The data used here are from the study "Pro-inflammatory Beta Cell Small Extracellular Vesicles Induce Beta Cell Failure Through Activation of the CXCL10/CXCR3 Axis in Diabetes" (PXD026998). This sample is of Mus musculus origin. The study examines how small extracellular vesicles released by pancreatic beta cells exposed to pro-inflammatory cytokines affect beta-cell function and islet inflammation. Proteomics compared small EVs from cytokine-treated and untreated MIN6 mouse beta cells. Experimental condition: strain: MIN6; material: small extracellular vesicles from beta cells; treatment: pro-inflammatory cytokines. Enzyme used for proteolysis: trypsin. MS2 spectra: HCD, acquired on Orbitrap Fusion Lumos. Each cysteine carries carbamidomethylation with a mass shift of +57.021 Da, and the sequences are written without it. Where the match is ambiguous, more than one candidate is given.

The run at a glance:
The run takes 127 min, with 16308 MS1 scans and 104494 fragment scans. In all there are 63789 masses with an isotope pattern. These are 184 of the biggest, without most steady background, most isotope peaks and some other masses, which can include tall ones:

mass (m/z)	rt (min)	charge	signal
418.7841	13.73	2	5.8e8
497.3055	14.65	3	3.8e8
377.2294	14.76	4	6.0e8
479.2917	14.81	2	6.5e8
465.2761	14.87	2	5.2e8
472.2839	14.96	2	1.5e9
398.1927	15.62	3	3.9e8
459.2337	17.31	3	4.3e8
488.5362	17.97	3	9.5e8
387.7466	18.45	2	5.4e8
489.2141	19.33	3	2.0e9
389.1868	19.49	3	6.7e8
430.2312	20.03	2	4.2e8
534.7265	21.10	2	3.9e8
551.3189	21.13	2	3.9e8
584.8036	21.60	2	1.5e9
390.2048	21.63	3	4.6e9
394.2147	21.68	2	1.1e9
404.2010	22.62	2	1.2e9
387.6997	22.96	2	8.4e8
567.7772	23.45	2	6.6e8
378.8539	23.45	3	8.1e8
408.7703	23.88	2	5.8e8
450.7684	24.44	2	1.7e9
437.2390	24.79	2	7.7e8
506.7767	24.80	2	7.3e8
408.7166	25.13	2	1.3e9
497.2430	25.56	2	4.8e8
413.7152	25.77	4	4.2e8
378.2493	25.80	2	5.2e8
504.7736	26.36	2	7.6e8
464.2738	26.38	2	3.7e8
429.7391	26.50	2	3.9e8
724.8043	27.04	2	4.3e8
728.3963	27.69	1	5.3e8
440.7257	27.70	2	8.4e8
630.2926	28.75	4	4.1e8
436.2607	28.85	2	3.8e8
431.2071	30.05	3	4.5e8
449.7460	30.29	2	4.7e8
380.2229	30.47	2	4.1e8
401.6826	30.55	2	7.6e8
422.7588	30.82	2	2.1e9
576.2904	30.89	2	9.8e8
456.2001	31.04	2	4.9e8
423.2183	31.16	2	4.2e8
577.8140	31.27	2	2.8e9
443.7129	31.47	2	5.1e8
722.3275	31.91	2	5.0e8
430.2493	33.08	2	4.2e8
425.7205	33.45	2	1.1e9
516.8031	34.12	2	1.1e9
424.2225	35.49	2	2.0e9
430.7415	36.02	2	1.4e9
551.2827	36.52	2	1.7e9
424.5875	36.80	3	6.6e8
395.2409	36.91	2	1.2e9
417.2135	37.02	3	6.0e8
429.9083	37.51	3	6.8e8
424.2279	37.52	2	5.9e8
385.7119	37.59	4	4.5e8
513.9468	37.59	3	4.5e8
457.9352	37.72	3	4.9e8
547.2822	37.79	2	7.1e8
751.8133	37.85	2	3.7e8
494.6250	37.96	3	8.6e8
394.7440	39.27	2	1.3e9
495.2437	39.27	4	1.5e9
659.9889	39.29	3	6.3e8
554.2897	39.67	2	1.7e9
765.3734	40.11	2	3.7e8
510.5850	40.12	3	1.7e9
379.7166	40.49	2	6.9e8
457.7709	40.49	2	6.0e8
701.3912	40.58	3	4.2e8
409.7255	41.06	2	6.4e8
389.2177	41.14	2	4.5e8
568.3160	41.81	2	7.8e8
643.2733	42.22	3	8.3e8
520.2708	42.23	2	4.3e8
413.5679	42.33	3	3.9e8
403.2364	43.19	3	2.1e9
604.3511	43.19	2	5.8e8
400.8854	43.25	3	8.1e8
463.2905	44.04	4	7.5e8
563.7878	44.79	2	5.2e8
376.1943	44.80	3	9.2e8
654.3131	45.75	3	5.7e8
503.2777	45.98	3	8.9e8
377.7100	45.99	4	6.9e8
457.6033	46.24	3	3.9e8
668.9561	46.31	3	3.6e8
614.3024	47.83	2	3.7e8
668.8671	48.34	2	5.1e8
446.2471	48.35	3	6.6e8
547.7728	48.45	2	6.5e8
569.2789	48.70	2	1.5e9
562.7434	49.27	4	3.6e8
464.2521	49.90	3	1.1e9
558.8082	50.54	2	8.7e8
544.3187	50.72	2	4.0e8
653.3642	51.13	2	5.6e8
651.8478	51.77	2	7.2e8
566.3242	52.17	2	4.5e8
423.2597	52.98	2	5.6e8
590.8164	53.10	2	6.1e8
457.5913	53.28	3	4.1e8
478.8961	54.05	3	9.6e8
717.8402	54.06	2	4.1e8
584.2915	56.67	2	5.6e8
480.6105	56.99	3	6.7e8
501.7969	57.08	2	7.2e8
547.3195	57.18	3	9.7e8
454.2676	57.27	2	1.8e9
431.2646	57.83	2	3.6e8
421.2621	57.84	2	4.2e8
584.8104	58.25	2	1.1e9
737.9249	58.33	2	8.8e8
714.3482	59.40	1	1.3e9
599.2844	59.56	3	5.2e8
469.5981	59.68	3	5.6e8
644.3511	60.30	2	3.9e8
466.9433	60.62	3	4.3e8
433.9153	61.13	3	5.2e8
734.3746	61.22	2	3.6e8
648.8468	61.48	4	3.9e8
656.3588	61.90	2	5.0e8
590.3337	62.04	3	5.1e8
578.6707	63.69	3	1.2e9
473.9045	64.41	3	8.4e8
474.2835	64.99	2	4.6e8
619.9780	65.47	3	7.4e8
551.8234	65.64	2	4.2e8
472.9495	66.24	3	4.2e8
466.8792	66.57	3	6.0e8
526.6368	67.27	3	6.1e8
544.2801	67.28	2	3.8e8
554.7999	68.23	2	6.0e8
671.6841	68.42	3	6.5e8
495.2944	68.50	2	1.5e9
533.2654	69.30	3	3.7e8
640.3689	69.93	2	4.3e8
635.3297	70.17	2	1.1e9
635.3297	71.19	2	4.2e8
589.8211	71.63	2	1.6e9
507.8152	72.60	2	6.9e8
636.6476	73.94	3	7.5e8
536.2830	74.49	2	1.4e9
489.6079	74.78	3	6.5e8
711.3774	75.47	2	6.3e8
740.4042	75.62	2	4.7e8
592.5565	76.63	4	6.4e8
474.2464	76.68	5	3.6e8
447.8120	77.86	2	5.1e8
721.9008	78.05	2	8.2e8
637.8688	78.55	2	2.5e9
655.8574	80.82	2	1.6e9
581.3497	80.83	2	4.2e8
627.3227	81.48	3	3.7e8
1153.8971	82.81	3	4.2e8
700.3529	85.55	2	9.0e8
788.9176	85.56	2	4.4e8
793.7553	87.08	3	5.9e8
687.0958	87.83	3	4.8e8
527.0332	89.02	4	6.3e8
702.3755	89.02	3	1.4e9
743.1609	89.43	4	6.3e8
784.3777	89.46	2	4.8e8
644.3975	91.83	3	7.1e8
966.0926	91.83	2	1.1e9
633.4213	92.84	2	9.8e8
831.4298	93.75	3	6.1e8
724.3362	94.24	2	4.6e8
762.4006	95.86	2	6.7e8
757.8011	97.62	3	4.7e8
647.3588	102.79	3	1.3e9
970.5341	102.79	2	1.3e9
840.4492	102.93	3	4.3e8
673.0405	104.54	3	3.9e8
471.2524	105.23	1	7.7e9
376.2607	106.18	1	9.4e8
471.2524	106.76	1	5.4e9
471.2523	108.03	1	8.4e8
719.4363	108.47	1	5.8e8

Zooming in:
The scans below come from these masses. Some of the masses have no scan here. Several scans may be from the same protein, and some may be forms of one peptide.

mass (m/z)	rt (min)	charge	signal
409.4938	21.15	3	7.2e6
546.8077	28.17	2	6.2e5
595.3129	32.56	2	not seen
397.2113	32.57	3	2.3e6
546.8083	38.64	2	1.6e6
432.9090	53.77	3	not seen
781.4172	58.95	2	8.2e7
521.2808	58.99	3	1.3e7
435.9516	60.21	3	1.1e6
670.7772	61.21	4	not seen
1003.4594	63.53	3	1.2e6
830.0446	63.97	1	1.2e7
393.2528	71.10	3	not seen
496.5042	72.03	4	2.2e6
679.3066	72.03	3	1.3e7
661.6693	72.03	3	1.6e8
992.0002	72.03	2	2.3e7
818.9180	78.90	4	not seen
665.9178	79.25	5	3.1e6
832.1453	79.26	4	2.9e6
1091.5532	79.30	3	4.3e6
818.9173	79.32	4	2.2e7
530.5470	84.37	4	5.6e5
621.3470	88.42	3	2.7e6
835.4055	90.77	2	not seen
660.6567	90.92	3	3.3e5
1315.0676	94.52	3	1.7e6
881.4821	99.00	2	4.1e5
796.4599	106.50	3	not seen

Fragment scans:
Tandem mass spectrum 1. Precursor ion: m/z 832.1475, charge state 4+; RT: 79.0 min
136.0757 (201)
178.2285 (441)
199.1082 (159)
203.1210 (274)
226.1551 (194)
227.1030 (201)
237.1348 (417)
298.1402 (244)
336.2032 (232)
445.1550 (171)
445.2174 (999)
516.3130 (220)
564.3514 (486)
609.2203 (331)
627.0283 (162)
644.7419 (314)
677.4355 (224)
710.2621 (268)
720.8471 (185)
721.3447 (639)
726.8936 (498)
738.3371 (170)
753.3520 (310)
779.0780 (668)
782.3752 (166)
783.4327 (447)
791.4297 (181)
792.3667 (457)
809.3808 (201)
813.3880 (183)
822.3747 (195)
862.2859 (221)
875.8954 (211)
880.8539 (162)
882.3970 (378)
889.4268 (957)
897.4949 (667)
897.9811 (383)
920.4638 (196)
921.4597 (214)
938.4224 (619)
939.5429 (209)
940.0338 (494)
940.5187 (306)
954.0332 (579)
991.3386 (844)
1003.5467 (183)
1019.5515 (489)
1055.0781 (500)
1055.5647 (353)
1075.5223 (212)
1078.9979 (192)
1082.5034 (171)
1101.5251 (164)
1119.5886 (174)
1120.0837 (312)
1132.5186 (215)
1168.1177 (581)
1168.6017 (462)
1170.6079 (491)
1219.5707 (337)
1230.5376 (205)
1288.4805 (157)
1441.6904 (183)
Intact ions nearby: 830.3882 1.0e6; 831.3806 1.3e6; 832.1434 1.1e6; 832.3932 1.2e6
Rank 1: VHVSEEGAEPEAMLEVLGPKPALPAGTEDTAK with an iron(III) ion in place of three protons (+52.911 Da) (unlocalised)
Assignment confidence: 0.90
Fragment assignments: int(PE-CO) = 199.11, int(PK) = 226.16, int(PE) = 227.10, b2 = 237.13, int(PEA) = 298.14, b3 = 336.20, y9++ = 445.22, b11++ = 609.22, b12++ = 644.74, b13++ = 710.26, y7 = 721.34, y15++ = 726.89, b7 = 738.34, y23+++ = 779.08, y16++ = 783.43, y8 = 792.37, b8 = 809.38, b16++ = 880.85, y9 = 889.43, y18++ = 897.49, y19++ = 954.03, b9 = 991.34, y20++ = 1019.55, y21++ = 1055.08, y22++ = 1119.59, y22++ M+1 = 1120.08, y23++ = 1168.12, y12 = 1170.61, b12 = 1288.48

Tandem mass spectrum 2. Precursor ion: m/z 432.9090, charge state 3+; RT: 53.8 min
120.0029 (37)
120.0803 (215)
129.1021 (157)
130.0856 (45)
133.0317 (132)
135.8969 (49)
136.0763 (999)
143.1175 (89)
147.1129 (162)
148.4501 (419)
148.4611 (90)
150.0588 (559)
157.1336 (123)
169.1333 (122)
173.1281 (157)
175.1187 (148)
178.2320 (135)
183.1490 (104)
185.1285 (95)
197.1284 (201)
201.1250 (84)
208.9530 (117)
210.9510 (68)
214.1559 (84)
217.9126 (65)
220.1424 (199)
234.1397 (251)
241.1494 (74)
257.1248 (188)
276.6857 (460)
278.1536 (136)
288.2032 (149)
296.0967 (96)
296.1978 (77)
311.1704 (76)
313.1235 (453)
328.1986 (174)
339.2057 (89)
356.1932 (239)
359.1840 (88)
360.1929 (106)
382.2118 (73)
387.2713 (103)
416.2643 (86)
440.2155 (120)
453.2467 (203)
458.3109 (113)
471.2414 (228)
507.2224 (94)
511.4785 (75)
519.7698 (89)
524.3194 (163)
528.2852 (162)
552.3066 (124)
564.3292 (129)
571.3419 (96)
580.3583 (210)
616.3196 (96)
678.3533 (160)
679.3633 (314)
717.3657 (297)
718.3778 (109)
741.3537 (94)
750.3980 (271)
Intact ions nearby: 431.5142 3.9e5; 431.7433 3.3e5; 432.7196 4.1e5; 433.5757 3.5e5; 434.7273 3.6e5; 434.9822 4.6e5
Rank 1: GGRVPLPINDMK
Assignment confidence: 0.90
Protein: Epsilon-sarcoglycan (Sgce, O70258)
Fragment assignments: y1-H2O = 129.10, y1-NH3 = 130.09, y1 = 147.11, b5++ = 234.14, y2 = 278.15, b7++ = 339.21, y6++ = 359.18, y4 = 507.22, b6 = 580.36, y6 = 717.37

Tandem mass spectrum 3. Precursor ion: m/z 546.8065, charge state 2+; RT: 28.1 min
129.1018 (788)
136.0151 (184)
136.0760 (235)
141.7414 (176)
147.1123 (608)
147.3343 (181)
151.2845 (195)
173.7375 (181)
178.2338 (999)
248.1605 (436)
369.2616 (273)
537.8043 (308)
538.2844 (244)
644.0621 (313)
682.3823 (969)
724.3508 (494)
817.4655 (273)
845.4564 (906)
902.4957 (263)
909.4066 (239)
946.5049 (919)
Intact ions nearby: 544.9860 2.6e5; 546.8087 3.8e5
Rank 1: VLRPSEYTK
Assignment confidence: 0.95
Protein: Synaptotagmin-like protein 4 (Sytl4, Q9R0Q1)
Fragment assignments: y1-H2O = 129.10, Imm-Y = 136.08, y1 = 147.11, y2 = 248.16, b3 = 369.26, parent-H2O++ = 537.80, parent-NH3++ = 538.28, b6 = 682.38, y6 = 724.35, b7 = 845.46, b8 = 946.50

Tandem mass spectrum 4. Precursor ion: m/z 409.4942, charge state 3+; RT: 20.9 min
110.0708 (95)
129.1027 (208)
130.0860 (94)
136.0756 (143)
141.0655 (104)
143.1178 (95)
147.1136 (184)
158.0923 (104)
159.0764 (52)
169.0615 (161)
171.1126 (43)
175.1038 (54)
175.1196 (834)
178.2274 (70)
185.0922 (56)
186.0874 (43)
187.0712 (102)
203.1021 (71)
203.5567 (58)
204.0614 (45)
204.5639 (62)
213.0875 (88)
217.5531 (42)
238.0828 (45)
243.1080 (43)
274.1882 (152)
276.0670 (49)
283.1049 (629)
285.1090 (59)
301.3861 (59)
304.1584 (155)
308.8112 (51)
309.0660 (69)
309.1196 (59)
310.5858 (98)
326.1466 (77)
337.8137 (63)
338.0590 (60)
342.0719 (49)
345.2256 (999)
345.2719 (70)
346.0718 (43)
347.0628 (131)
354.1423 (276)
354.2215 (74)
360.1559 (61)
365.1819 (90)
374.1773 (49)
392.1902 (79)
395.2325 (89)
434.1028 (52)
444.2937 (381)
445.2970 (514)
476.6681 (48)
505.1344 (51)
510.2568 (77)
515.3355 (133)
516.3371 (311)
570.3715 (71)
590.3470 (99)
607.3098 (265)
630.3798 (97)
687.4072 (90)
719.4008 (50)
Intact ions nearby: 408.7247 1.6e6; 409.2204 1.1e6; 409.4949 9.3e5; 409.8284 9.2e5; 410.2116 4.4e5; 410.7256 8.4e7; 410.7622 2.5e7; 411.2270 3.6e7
Rank 1: DKHADPDFTK + an iron(III) ion in place of three protons (+52.911 Da) (site open)
Assignment confidence: 0.40
Fragment assignments: Imm-H = 110.07, y1-H2O = 129.10, y1-NH3 = 130.09, y1 = 147.11, b3++ = 217.55, y5++ = 304.16, b5++ = 310.59, y3 = 395.23, b3 = 434.10, b4 = 505.13, y4 = 510.26, y5 = 607.31

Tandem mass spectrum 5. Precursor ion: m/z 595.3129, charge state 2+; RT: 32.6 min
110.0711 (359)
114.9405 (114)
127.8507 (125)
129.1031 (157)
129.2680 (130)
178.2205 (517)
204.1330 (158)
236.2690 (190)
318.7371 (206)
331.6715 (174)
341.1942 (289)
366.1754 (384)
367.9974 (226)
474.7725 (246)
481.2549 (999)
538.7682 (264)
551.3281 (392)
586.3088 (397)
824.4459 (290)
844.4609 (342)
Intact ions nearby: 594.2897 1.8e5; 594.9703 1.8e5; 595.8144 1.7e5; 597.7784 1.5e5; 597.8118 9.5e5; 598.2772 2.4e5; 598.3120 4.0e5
Rank 1: LDHCLPLHGK
Assignment confidence: 0.99
Protein: Synaptotagmin-like protein 4 (Sytl4, Q9R0Q1)
Fragment assignments: Imm-H = 110.07, y1-H2O = 129.10, y2 = 204.13, y3 = 341.19, b3 = 366.18, y8++ = 481.25, y9++ = 538.77, y5 = 551.33, parent-H2O++ = 586.31, y7 = 824.45

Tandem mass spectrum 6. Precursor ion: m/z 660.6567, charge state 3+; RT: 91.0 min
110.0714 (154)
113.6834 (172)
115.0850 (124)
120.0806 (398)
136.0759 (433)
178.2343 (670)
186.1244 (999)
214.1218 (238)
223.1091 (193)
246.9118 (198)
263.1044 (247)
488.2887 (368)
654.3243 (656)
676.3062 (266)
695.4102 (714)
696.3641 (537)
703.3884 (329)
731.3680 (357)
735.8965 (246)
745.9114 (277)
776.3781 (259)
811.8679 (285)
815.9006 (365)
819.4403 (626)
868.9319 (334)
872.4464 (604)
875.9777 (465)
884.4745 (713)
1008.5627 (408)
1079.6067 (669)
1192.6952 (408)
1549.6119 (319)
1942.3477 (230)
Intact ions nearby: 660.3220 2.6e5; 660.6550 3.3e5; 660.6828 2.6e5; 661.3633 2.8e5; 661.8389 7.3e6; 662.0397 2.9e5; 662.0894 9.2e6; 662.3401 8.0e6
Rank 1: unassigned

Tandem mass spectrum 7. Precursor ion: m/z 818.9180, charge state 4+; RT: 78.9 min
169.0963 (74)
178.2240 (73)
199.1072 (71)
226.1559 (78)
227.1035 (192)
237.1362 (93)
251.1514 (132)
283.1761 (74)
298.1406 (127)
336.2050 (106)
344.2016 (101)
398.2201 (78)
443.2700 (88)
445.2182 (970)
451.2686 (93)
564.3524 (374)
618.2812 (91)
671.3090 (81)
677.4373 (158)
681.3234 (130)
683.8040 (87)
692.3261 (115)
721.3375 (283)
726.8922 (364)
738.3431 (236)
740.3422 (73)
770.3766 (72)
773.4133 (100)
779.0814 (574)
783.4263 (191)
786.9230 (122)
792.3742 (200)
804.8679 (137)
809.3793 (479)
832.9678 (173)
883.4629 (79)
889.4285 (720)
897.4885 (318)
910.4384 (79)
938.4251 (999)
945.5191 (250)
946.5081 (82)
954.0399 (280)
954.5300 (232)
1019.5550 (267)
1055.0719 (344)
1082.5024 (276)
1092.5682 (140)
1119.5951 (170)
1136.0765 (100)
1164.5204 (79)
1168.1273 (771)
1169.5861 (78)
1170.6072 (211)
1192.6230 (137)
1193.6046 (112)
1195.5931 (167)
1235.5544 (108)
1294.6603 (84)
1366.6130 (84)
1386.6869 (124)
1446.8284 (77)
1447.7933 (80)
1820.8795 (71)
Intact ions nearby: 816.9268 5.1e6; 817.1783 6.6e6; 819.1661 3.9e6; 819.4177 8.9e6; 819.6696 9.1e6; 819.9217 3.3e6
Against scan 1, the neutral mass is about 52.92 Da lighter. Recurring here: scan 1's y16++, y18++, y19++, y20++, y21++, y22++, y23++ and y23+++. Shifted by that mass, divided by the ion's charge: that scan's b9 to 938.43, b12 to 1235.55, b12++ to 618.28, b13++ to 683.80.
Rank 1: VHVSEEGAEPEAMLEVLGPKPALPAGTEDTAK
Assignment confidence: 0.99
Fragment assignments: int(PA) = 169.10, int(EP-CO) = 199.11, int(PK) = 226.16, int(EP) = 227.10, b2 = 237.14, int(GPK) = 283.18, int(AEP) = 298.14, b3 = 336.21, y9++ = 445.22, b12++ = 618.28, int(PEAMLE) = 671.31, b6 = 681.32, b13++ = 683.80, y7 = 721.34, y15++ = 726.89, b7 = 738.34, b14++ = 740.34, y23+++ = 779.08, y16++ = 783.43, y8 = 792.37, b15++ = 804.87, b8 = 809.38, y17++ = 832.97, y9 = 889.43, y18++ = 897.49, b9 = 938.43, y19-NH3++ = 945.52, y19++ = 954.04, y20++ = 1019.56, y21++ = 1055.07, y22++ = 1119.60, b22++ = 1136.08, b11 = 1164.52, y23++ = 1168.13, y12 = 1170.61, b23++ = 1192.62, b12 = 1235.55, b13 = 1366.61, b17 = 1820.88

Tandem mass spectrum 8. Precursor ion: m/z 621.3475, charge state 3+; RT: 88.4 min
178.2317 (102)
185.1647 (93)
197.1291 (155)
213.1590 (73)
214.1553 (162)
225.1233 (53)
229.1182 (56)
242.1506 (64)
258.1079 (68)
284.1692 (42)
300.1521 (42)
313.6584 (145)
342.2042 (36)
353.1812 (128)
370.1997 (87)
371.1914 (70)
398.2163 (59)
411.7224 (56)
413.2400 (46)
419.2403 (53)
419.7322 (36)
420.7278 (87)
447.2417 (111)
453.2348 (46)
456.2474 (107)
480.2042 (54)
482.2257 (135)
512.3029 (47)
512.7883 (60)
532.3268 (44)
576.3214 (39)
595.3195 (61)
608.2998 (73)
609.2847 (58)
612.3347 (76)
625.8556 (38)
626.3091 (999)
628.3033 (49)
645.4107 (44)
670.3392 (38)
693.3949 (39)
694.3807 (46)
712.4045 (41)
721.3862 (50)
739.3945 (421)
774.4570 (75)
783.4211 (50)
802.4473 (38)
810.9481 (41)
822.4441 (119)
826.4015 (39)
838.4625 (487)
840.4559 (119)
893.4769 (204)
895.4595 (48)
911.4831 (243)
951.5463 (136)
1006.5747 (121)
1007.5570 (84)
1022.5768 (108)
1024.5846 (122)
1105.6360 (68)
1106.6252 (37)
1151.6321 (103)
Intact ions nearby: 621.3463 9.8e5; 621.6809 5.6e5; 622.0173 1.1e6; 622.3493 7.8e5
Rank 1: QIQELVEAIVLPMNHK
Assignment confidence: 0.99
Protein: 26S proteasome regulatory subunit 6A (Psmc3, O88685)
Fragment assignments: int(LV-CO) = 185.16, int(LV) = 213.16, a2 = 214.16, b2-NH3 = 225.12, int(VE) = 229.12, b2 = 242.15, int(QE) = 258.11, y2 = 284.17, y5++ = 313.66, int(ELV) = 342.20, b3-NH3 = 353.18, y6++ = 370.20, int(IQE) = 371.19, y3 = 398.22, int(LVEA) = 413.24, y7++ = 419.73, int(PMNH) = 480.20, b4-NH3 = 482.23, y10++ = 576.32, b5-NH3 = 595.32, y5-NH3 = 609.28, b5 = 612.33, y11++ = 625.86, y5 = 626.31, b6-H2O = 693.39, b6-NH3 = 694.38, y6 = 739.39, y14++ = 810.95, b7-H2O = 822.44, y7 = 838.46, b7 = 840.46, b8-H2O = 893.48, b8 = 911.48, y8 = 951.55, b9-H2O = 1006.57, b9-NH3 = 1007.56, y9 = 1022.58, b9 = 1024.58, b10-H2O = 1105.64, b10-NH3 = 1106.63, y10 = 1151.63

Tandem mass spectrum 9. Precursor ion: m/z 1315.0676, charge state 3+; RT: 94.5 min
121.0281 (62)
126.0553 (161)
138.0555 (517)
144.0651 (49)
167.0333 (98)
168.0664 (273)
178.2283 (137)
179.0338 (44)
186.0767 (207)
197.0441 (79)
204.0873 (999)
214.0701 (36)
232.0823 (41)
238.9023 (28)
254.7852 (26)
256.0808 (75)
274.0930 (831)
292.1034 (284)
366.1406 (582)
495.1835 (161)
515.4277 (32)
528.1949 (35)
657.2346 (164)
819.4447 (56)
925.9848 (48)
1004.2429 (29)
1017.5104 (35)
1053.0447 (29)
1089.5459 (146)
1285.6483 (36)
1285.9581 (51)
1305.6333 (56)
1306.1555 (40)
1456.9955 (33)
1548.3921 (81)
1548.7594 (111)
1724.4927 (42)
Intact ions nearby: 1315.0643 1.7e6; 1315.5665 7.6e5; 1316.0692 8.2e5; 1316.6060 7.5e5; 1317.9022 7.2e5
Rank 1: unknown

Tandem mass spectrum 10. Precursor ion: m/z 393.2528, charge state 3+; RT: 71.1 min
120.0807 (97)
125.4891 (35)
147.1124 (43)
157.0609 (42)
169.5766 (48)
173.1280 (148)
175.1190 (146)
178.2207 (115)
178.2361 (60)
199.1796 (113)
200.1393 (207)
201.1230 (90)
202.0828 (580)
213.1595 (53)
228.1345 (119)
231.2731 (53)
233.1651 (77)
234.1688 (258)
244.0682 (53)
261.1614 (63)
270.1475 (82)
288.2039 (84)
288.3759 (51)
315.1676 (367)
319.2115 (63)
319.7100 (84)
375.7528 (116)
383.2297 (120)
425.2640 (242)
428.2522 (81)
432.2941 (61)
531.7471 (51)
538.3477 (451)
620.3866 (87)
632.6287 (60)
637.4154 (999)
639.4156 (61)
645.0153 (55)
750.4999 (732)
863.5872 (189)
Rank 1: ISNLIVLHLR
Assignment confidence: 0.99
Protein: DNA replication licensing factor MCM6 (Mcm6, P97311)
Fragment assignments: a2 = 173.13, y1 = 175.12, int(NL-CO) = 200.14, b2 = 201.12, int(SN) = 202.08, int(IV) = 213.16, int(NL) = 228.13, y4-NH3++ = 261.16, y2 = 288.20, b3 = 315.17, y5++ = 319.21, y6++ = 375.75, y3 = 425.26, b4 = 428.25, y7++ = 432.29, y4 = 538.35, y5-NH3 = 620.39, y5 = 637.42, y6 = 750.50, y7 = 863.59

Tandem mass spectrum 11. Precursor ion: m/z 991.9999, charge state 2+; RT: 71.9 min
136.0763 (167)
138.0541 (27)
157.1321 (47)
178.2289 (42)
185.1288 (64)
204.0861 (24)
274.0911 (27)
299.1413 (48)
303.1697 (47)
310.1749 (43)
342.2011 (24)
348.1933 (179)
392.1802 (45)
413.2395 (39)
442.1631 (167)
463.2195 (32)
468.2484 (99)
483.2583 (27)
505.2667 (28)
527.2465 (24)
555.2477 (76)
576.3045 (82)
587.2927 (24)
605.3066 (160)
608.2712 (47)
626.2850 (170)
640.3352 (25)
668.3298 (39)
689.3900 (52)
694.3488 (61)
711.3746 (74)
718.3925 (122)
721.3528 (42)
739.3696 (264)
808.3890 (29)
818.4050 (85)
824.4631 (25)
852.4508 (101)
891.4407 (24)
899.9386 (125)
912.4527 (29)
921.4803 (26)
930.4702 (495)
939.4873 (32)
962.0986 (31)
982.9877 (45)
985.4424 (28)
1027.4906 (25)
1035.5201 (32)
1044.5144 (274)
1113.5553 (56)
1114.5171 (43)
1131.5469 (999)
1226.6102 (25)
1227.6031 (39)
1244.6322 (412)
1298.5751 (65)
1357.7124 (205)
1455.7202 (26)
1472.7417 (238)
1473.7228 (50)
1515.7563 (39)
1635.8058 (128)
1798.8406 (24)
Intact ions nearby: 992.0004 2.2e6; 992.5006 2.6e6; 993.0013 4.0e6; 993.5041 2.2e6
Rank 1: ALYYDLISNPDIHGTYK
Assignment confidence: 0.99
Fragment assignments: Imm-Y = 136.08, a2 = 157.13, b2 = 185.13, y2 = 310.17, int(DLI) = 342.20, b3 = 348.19, int(YDL) = 392.18, int(YYD) = 442.16, y4 = 468.25, int(YDLI) = 505.27, int(LYYD) = 555.25, y5-H2O = 587.29, y5 = 605.31, b5-H2O = 608.27, b5 = 626.29, a6 = 711.37, y6 = 718.39, b6-H2O = 721.35, b6 = 739.37, y14++ = 818.41, a7 = 824.46, b7 = 852.45, y15++ = 899.94, y8-H2O = 912.45, b8-H2O = 921.48, y8 = 930.47, b8 = 939.49, parent-H2O++ = 982.99, y9-NH3 = 1027.49, b9-H2O = 1035.52, y9 = 1044.51, y10-NH3 = 1114.52, y10 = 1131.55, y11-H2O = 1226.61, y11-NH3 = 1227.60, y11 = 1244.63, y12 = 1357.71, y13-NH3 = 1455.72, y13 = 1472.74, b13 = 1515.76, y14 = 1635.81

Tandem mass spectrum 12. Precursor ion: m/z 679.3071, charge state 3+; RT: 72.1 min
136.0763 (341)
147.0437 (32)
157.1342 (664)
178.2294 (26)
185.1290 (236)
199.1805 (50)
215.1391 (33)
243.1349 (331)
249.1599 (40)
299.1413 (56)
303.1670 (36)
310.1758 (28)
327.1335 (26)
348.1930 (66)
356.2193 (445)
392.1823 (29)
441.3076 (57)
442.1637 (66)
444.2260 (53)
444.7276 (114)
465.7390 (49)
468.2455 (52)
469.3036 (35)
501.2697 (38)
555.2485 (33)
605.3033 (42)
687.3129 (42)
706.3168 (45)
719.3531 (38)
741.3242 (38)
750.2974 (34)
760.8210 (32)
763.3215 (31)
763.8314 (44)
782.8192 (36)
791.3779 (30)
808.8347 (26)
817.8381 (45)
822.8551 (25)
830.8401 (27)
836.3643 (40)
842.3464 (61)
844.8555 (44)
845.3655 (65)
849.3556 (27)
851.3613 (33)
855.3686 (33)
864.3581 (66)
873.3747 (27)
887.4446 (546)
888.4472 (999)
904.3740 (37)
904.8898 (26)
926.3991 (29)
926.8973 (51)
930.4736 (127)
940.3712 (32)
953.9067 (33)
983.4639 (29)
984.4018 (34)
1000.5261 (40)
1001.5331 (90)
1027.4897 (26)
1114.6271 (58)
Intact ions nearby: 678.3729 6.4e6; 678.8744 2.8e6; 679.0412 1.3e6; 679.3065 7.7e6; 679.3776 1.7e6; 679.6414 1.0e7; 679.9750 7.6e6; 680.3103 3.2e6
Rank 1: ALYYDLISNPDIHGTYK + an iron(III) ion in place of three protons (+52.911 Da) (site open)
Assignment confidence: 0.40
Fragment assignments: Imm-Y = 136.08, a2 = 157.13, b2 = 185.13, y2 = 310.18, b3 = 348.19, y8++ = 465.74, y4 = 468.25, y5 = 605.30, y13++ = 763.32, y14++ = 844.86, b15-NH3++ = 855.37, y15++ = 926.40, y15++ M+1 = 926.90, y8 = 930.47, y9-NH3 = 1027.49

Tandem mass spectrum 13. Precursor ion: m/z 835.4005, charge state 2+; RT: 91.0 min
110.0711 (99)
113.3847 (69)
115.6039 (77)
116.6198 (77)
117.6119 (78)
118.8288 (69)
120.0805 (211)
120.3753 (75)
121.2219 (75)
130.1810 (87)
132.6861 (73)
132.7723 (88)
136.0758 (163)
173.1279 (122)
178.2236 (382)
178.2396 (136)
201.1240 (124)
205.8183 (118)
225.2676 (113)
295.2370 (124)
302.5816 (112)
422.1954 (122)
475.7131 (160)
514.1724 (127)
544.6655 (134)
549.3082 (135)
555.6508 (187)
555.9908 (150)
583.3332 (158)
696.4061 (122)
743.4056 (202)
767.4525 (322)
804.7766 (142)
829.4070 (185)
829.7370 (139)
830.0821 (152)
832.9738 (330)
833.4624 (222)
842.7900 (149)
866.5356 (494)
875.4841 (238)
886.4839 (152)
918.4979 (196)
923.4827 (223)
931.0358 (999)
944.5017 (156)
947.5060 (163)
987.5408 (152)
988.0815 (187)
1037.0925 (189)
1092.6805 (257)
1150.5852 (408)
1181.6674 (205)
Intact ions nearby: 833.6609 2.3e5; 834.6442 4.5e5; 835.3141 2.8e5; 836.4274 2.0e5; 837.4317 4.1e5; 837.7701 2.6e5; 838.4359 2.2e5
Rank 1: no confident match

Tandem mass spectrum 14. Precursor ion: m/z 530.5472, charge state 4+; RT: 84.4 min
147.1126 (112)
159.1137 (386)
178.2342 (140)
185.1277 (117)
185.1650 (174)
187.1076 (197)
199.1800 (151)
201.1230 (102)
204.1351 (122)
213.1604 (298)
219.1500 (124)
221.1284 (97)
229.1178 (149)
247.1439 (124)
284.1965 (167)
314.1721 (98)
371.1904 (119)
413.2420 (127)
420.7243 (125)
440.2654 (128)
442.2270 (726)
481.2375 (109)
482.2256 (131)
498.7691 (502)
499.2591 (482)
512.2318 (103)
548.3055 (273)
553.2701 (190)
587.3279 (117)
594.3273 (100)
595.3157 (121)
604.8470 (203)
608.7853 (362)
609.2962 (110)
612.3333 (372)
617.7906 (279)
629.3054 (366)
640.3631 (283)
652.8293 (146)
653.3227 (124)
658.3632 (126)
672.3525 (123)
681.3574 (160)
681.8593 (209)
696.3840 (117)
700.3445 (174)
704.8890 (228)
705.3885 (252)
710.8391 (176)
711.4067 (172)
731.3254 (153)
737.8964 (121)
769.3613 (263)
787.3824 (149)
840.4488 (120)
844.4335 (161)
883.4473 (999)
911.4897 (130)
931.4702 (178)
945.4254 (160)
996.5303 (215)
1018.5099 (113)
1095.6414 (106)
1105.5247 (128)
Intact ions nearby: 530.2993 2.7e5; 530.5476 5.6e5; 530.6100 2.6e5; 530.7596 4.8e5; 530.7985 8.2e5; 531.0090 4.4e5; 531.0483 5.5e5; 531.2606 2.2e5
Compared with scan 8, the neutral mass is about 257.14 Da heavier. Recurring here: that scan's b5, b7 and b8. Shifted by that mass, divided by the ion's charge: that scan's y5 to 883.45 (y7 here), y5++ to 442.23 (y7++ here), y6 to 996.53 (y8 here), y6++ to 498.77 (y8++ here), y7++ to 548.31 (y9++ here).
Rank 1: QIQELVEAIVLPMNHKEK
Assignment confidence: 0.98
Protein: 26S proteasome regulatory subunit 6A (Psmc3, O88685)
Fragment assignments: y1 = 147.11, int(AI) = 185.13, int(LV-CO) = 185.17, int(VE-CO) = 201.12, int(LV) = 213.16, int(VE) = 229.12, int(AIV) = 284.20, int(EAI) = 314.17, int(LVEA) = 413.24, y7++ = 442.23, b4-H2O = 481.24, b4-NH3 = 482.23, y8++ = 498.77, b4 = 499.26, y9++ = 548.31, b5-H2O = 594.33, b5-NH3 = 595.32, y10++ = 604.85, b5 = 612.33, y11++ = 640.36, b17+++ = 658.36, y12-NH3++ = 696.38, y12++ = 704.89, y12++ M+1 = 705.39, b6 = 711.41, y6-NH3 = 769.36, b7 = 840.45, y7 = 883.45, b8 = 911.49, y8 = 996.53
Further peaks fit a co-eluting peptide: HTFSGVASVESSSGEAFHVGK (4+, m/z 530.76): y2 = 204.14, y4 = 440.27, y5 = 587.33, b6 = 629.31, b7 = 700.34, y8 = 844.43, y9 = 931.47, y11 = 1105.52

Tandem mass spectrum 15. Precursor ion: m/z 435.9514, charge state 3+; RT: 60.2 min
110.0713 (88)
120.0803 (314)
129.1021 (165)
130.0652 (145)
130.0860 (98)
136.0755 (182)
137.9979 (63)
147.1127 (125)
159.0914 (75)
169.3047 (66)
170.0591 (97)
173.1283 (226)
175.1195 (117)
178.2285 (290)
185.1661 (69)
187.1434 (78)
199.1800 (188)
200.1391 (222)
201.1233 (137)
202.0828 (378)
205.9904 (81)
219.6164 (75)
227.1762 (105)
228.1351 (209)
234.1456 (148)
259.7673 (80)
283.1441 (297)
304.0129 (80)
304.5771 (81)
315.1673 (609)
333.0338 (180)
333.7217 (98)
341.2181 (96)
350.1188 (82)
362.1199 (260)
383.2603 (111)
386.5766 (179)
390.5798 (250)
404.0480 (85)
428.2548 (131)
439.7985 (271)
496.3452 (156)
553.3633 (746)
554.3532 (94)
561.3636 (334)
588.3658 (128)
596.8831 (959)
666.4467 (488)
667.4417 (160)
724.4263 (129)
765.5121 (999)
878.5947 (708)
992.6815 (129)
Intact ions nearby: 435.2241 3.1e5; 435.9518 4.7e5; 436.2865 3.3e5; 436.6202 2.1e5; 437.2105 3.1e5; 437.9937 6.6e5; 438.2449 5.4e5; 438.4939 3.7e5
Relative to scan 10, this peptide measures about 128.10 Da heavier. Shared peaks include scan 10's b2, b3 and b4. Shifted by that mass, divided by the ion's charge: that scan's y3 to 553.36 (y4 here), y4 to 666.45 (y5 here), y5 to 765.51 (y6 here), y5++ to 383.26 (y6++ here), y6 to 878.59 (y7 here).
Rank 1: ISNLIVLHLRK
Assignment confidence: 0.99
Protein: DNA replication licensing factor MCM6 (Mcm6, P97311)
Fragment assignments: Imm-H = 110.07, y1-H2O = 129.10, y1-NH3 = 130.09, y1 = 147.11, a2 = 173.13, int(LI-CO) = 199.18, y3-NH3++ = 200.14, b2 = 201.12, int(SN) = 202.08, int(LI) = 227.18, int(NL) = 228.14, b3 = 315.17, y5++ = 333.72, int(NLI) = 341.22, y6++ = 383.26, b4 = 428.25, y7++ = 439.80, y8++ = 496.35, y4 = 553.36, y10-NH3++ = 588.37, y10++ = 596.88, y5 = 666.45, y6 = 765.51, y7 = 878.59

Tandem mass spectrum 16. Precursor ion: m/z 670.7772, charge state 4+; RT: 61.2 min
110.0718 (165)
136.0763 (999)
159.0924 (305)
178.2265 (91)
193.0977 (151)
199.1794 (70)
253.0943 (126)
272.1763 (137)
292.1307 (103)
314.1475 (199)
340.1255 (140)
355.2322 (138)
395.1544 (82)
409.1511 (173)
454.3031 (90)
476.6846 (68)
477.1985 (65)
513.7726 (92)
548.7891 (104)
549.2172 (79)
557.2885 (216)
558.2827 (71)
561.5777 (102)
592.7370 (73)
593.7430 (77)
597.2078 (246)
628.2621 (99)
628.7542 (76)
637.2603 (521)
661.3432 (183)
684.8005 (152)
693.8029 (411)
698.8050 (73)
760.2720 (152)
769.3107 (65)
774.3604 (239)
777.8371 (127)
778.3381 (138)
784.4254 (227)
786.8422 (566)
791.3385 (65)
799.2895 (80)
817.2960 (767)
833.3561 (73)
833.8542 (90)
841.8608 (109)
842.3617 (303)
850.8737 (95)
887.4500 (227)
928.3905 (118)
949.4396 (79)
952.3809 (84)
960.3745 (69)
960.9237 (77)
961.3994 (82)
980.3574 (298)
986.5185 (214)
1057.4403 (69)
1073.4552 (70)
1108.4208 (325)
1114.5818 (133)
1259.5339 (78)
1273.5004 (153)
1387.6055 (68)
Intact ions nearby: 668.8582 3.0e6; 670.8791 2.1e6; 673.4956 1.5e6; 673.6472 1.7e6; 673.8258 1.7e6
Rank 1: DHSPCYGYQWLSEEHQDAYHSA
Assignment confidence: 0.99
Fragment assignments: Imm-H = 110.07, Imm-Y = 136.08, Imm-W = 159.09, b2 = 253.09, int(YQ) = 292.13, y3 = 314.15, b3 = 340.13, b7++ = 409.15, y10++ = 593.74, b5 = 597.21, y11-H2O++ = 628.26, y11-NH3++ = 628.75, y11++ = 637.26, y12-H2O++ = 684.80, y12++ = 693.80, b6 = 760.27, y13-H2O++ = 777.84, y13-NH3++ = 778.34, y13++ = 786.84, y7 = 791.34, b7-H2O = 799.29, b7 = 817.30, y14-H2O++ = 841.86, y14-NH3++ = 842.36, y14++ = 850.87, y8 = 928.39, y16++ = 960.92, b8 = 980.36, y9 = 1057.44, b9 = 1108.42, y11 = 1273.50

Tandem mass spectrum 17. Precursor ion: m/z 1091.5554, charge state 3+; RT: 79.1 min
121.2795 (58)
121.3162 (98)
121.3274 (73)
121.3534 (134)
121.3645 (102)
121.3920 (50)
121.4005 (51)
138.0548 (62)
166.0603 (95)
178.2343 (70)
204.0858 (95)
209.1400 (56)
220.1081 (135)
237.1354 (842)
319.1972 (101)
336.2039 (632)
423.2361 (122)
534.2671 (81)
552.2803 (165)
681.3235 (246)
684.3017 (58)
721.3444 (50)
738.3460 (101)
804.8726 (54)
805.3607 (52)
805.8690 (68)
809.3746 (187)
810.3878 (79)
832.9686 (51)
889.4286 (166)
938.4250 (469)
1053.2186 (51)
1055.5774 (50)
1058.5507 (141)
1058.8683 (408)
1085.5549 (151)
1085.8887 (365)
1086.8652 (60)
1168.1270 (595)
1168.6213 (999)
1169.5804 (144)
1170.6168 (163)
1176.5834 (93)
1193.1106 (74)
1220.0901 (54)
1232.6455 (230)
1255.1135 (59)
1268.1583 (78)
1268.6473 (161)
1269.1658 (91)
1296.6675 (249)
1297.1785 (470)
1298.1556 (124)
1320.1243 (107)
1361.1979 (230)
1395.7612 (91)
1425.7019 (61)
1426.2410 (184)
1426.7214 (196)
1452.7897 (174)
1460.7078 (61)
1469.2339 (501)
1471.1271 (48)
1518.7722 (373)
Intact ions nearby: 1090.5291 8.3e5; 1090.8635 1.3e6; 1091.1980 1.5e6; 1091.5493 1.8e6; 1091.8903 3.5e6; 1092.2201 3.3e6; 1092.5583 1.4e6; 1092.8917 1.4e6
The same neutral mass as scan 7, in a different charge state and at about the same time. Recurring here: scan 7's b8, b9, b15++, y7, y9, y12, y17++ and y23++.
Rank 1: VHVSEEGAEPEAMLEVLGPKPALPAGTEDTAK
Assignment confidence: 0.90
Fragment assignments: a2 = 209.14, b2 = 237.14, y3 = 319.20, b3 = 336.20, b4 = 423.24, b5-H2O = 534.27, b5 = 552.28, b6 = 681.32, y7 = 721.34, b7 = 738.35, b15++ = 804.87, b8 = 809.37, y17++ = 832.97, y9 = 889.43, b9 = 938.43, parent-H2O+++ = 1085.55, parent-NH3+++ = 1085.89, y23++ = 1168.13, y23++ M+1 = 1168.62, y12 = 1170.62, y24++ = 1232.65, y25++ = 1268.16, y26++ = 1296.67, y26++ M+1 = 1297.18, y27++ = 1361.20, y14 = 1395.76, y28++ = 1425.70, y15 = 1452.79, y29-NH3++ = 1460.71, y29++ = 1469.23, y30++ = 1518.77

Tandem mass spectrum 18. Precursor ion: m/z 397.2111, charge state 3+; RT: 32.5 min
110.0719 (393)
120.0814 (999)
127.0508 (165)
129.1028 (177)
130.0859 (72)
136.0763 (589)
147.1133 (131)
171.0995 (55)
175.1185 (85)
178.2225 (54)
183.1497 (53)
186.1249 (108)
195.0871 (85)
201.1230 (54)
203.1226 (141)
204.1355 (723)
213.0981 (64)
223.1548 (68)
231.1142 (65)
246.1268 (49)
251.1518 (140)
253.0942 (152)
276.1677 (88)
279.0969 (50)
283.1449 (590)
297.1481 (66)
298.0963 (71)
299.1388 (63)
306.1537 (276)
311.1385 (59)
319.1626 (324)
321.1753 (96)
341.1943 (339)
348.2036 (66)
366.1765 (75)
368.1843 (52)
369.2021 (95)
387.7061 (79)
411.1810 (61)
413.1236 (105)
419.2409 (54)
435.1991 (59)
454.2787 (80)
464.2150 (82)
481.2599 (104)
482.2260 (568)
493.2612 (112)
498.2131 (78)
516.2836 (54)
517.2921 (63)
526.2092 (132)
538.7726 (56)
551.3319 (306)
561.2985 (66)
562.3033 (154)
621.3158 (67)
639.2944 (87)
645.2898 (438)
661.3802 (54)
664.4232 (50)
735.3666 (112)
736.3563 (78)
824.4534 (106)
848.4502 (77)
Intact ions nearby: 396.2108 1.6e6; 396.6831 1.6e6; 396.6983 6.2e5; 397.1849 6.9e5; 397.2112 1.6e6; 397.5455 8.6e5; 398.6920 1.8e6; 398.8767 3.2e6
The same neutral mass as scan 5, in a different charge state and at about the same time. Shared peaks include that scan's b3, y2, y3, y5, y7, y8++ and y9++.
Rank 1: LDHCLPLHGK
Assignment confidence: 0.99
Protein: Synaptotagmin-like protein 4 (Sytl4, Q9R0Q1)
Fragment assignments: Imm-H = 110.07, y1-H2O = 129.10, y1-NH3 = 130.09, y1 = 147.11, y3++ = 171.10, y2-H2O = 186.12, a2 = 201.12, y2 = 204.14, y5++ = 276.17, b5-H2O++ = 311.14, y8+++ = 321.18, y3 = 341.19, int(PLH) = 348.20, b3 = 366.18, int(HCL) = 411.18, int(DHC) = 413.12, y4 = 454.28, y8++ = 481.26, a4 = 498.21, b4 = 526.21, y9++ = 538.77, y5 = 551.33, b5 = 639.29, y6 = 664.42, b6 = 736.36, y7 = 824.45

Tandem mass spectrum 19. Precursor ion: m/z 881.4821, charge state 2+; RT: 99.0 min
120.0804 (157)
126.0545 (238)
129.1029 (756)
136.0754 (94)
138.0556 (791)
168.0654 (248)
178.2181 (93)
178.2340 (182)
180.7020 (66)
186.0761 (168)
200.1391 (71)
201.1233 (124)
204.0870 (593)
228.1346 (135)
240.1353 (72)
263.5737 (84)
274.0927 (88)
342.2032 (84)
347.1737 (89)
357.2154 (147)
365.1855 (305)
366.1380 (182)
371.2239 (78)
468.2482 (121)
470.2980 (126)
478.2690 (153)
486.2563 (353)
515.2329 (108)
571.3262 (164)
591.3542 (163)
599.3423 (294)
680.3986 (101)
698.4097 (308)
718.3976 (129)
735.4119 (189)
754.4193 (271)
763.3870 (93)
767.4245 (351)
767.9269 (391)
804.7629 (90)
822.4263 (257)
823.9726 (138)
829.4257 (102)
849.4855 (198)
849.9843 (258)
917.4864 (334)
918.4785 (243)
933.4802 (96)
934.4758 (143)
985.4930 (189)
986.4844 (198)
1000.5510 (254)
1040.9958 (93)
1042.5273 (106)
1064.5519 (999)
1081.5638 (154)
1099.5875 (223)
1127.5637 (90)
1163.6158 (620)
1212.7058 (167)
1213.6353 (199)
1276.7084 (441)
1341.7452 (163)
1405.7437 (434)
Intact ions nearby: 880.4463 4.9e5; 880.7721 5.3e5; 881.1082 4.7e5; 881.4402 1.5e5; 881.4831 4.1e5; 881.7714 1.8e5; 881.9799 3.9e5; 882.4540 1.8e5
Rank 1: DLKELVFYYLIM[Oxidation]AK
Assignment confidence: 0.99
Fragment assignments: Imm-F = 120.08, y1-H2O = 129.10, Imm-Y = 136.08, y2-H2O = 200.14, a2 = 201.12, int(ELV) = 342.20, y3-H2O = 347.17, b3 = 357.22, y3 = 365.19, b4-H2O = 468.25, int(KELV) = 470.30, y4 = 478.27, b4 = 486.26, y5 = 591.35, b5 = 599.34, b6-H2O = 680.40, b6 = 698.41, y6 = 754.42, y12++ = 767.42, y12++ M+1 = 767.93, y13++ = 823.97, parent-CH4SO++ = 849.49, parent-CH4SO++ M+1 = 849.98, y7 = 917.49, y8-CH4SO = 1000.55, y8 = 1064.55, y9 = 1163.62, y10-CH4SO = 1212.71, y10 = 1276.71, y11-CH4SO = 1341.75, y11 = 1405.74

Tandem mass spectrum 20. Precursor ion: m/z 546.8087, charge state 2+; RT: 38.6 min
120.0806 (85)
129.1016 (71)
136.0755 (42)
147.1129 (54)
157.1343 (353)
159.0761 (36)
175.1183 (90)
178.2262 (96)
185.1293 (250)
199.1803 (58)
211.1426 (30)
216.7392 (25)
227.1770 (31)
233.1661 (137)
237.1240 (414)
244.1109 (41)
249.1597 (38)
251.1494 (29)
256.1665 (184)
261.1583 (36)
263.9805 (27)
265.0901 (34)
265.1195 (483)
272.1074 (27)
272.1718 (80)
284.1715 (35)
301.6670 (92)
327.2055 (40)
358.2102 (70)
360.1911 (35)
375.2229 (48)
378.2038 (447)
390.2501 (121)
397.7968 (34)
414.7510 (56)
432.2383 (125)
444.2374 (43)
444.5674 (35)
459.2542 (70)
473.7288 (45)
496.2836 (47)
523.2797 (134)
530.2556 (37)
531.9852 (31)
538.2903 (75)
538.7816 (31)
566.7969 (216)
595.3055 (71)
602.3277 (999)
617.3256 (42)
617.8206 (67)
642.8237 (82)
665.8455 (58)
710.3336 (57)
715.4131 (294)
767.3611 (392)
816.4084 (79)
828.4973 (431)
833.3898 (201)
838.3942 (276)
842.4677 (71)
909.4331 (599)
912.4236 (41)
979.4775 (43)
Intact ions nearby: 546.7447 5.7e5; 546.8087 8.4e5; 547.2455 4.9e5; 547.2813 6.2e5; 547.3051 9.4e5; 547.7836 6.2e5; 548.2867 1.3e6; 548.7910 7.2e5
Rank 1: TYLLPDKSR
Assignment confidence: 0.99
Protein: Synaptotagmin-like protein 4 (Sytl4, Q9R0Q1)
Fragment assignments: Imm-Y = 136.08, y1 = 175.12, int(LL-CO) = 199.18, int(LL) = 227.18, a2 = 237.12, b2 = 265.12, y5++ = 301.67, y6++ = 358.21, b3-H2O = 360.19, b3 = 378.20, y3 = 390.25, y7++ = 414.75, y8++ = 496.28, parent-NH3++ = 538.29, y5 = 602.33, y6 = 715.41, y7 = 828.50
Further peaks fit a co-eluting peptide: ALAAGGYDVEK (2+, m/z 547.28): y1 = 147.11, b2 = 185.13, b3 = 256.17, b4 = 327.21, y3 = 375.22, y6 = 710.33, y7 = 767.36, y8 = 838.39, y9 = 909.43

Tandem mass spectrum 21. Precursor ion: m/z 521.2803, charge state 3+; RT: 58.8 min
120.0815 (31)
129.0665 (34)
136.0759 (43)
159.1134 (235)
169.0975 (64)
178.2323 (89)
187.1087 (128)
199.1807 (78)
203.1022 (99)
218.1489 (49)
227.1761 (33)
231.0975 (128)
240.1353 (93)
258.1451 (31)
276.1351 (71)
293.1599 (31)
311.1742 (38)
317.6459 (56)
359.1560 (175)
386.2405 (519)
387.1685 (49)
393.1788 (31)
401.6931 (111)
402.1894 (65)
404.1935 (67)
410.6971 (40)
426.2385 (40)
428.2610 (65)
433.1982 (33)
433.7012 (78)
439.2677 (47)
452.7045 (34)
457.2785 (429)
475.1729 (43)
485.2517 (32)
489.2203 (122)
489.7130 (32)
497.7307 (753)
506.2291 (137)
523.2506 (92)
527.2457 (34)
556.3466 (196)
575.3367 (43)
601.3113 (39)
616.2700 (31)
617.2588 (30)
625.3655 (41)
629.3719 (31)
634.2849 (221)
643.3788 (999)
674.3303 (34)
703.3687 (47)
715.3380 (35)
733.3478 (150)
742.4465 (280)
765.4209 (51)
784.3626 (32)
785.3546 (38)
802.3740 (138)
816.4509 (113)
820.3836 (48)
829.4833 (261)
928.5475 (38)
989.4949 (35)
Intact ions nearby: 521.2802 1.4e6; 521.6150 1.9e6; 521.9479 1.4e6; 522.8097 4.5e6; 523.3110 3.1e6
Rank 1: TEQFQVSVSVAPAAK
Assignment confidence: 0.99
Fragment assignments: Imm-F = 120.08, int(VS-CO) = 159.11, int(AP) = 169.10, int(VS) = 187.11, a2 = 203.10, y2 = 218.15, b2 = 231.10, int(APA) = 240.14, int(SVA) = 258.15, int(QF) = 276.14, int(APAA) = 311.17, b3 = 359.16, y4 = 386.24, int(QFQ) = 404.19, y5 = 457.28, b4 = 506.23, y6 = 556.35, b5-H2O = 616.27, b5-NH3 = 617.26, y7-H2O = 625.37, b5 = 634.28, y7 = 643.38, b6-H2O = 715.34, b6 = 733.35, y8 = 742.45, b7-H2O = 802.37, b7 = 820.38, y9 = 829.48, y10 = 928.55

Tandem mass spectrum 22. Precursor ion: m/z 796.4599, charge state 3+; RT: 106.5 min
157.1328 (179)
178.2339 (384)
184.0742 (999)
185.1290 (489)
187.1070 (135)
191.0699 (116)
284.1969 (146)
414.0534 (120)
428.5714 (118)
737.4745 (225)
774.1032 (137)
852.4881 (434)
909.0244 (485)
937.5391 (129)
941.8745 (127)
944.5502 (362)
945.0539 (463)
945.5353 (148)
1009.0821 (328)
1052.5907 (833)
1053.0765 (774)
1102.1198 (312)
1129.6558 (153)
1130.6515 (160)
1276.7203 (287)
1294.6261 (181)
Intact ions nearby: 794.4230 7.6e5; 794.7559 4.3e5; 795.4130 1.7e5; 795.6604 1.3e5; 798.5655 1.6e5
Rank 1: LAVSEALTNLVFALVTDLRDVK
Assignment confidence: 0.90
Protein: Phosphoribosylformylglycinamidine synthase (Pfas, Q5SUR0)
Fragment assignments: a2 = 157.13, b2 = 185.13, int(VS) = 187.11, b3 = 284.20, y15++ = 852.49, y16++ = 909.02, y17++ = 944.55, y17++ M+1 = 945.05, y8 = 945.54, y19++ = 1052.59, y20++ = 1102.12, y10 = 1129.66, y10 M+1 = 1130.65, y11 = 1276.72

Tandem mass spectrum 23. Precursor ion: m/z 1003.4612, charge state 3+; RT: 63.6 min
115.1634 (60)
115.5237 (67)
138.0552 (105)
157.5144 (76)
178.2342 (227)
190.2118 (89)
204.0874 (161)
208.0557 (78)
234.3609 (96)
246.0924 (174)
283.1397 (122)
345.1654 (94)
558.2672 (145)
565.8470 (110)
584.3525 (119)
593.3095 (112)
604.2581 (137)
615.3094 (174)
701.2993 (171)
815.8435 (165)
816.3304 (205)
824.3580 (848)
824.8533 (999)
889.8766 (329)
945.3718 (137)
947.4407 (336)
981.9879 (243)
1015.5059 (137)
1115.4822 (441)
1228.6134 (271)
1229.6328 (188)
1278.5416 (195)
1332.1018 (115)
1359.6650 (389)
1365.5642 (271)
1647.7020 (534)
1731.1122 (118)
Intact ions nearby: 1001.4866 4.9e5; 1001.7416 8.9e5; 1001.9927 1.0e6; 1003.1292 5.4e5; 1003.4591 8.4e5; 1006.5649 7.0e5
Rank 1: unknown

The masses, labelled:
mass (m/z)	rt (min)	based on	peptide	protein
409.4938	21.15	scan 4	DKHADPDFTK plus an iron(III) ion in place of three protons (+52.911 Da), site not determined (only a guess)	-
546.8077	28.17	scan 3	VLRPSEYTK	Sytl4
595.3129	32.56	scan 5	LDHCLPLHGK	Sytl4
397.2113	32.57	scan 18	LDHCLPLHGK	Sytl4
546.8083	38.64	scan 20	TYLLPDKSR	Sytl4
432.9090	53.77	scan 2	GGRVPLPINDMK	Sgce
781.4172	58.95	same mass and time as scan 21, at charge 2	TEQFQVSVSVAPAAK	-
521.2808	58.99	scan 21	TEQFQVSVSVAPAAK	-
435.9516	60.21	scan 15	ISNLIVLHLRK	Mcm6
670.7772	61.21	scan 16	DHSPCYGYQWLSEEHQDAYHSA	-
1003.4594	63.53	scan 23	no label	-
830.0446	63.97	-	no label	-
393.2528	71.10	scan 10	ISNLIVLHLR	Mcm6
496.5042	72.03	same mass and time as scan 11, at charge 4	ALYYDLISNPDIHGTYK	-
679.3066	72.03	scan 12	ALYYDLISNPDIHGTYK and an iron(III) ion in place of three protons (+52.911 Da), position not fixed by the fragments (only a guess)	-
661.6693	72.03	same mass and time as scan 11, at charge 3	ALYYDLISNPDIHGTYK	-
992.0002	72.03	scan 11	ALYYDLISNPDIHGTYK	-
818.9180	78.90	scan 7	VHVSEEGAEPEAMLEVLGPKPALPAGTEDTAK	-
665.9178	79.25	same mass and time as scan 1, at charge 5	VHVSEEGAEPEAMLEVLGPKPALPAGTEDTAK with an iron(III) ion in place of three protons (+52.911 Da); the site is not settled	-
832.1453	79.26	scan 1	VHVSEEGAEPEAMLEVLGPKPALPAGTEDTAK + an iron(III) ion in place of three protons (+52.911 Da) (site open)	-
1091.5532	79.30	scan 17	VHVSEEGAEPEAMLEVLGPKPALPAGTEDTAK	-
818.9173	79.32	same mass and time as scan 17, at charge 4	VHVSEEGAEPEAMLEVLGPKPALPAGTEDTAK	-
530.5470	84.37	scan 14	QIQELVEAIVLPMNHKEK	Psmc3
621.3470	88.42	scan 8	QIQELVEAIVLPMNHK	Psmc3
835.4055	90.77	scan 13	no label	-
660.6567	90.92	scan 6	no label	-
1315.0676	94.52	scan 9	no label	-
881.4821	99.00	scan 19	DLKELVFYYLIM[Oxidation]AK	-
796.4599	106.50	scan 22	LAVSEALTNLVFALVTDLRDVK	Pfas

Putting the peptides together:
- Scans 3, 5, 18 and 20: 3 peptides of Synaptotagmin-like protein 4 (Sytl4, Q9R0Q1). These scans cover residues 266-274, 401-409 and 476-485 of its 673 residues.
- Scans 8 and 14: 2 peptides of 26S proteasome regulatory subunit 6A (Psmc3, O88685). These scans cover residues 197-214 of its 442 residues.
- Scans 10 and 15: 2 peptides of DNA replication licensing factor MCM6 (Mcm6, P97311). These scans cover residues 723-733 of its 821 residues.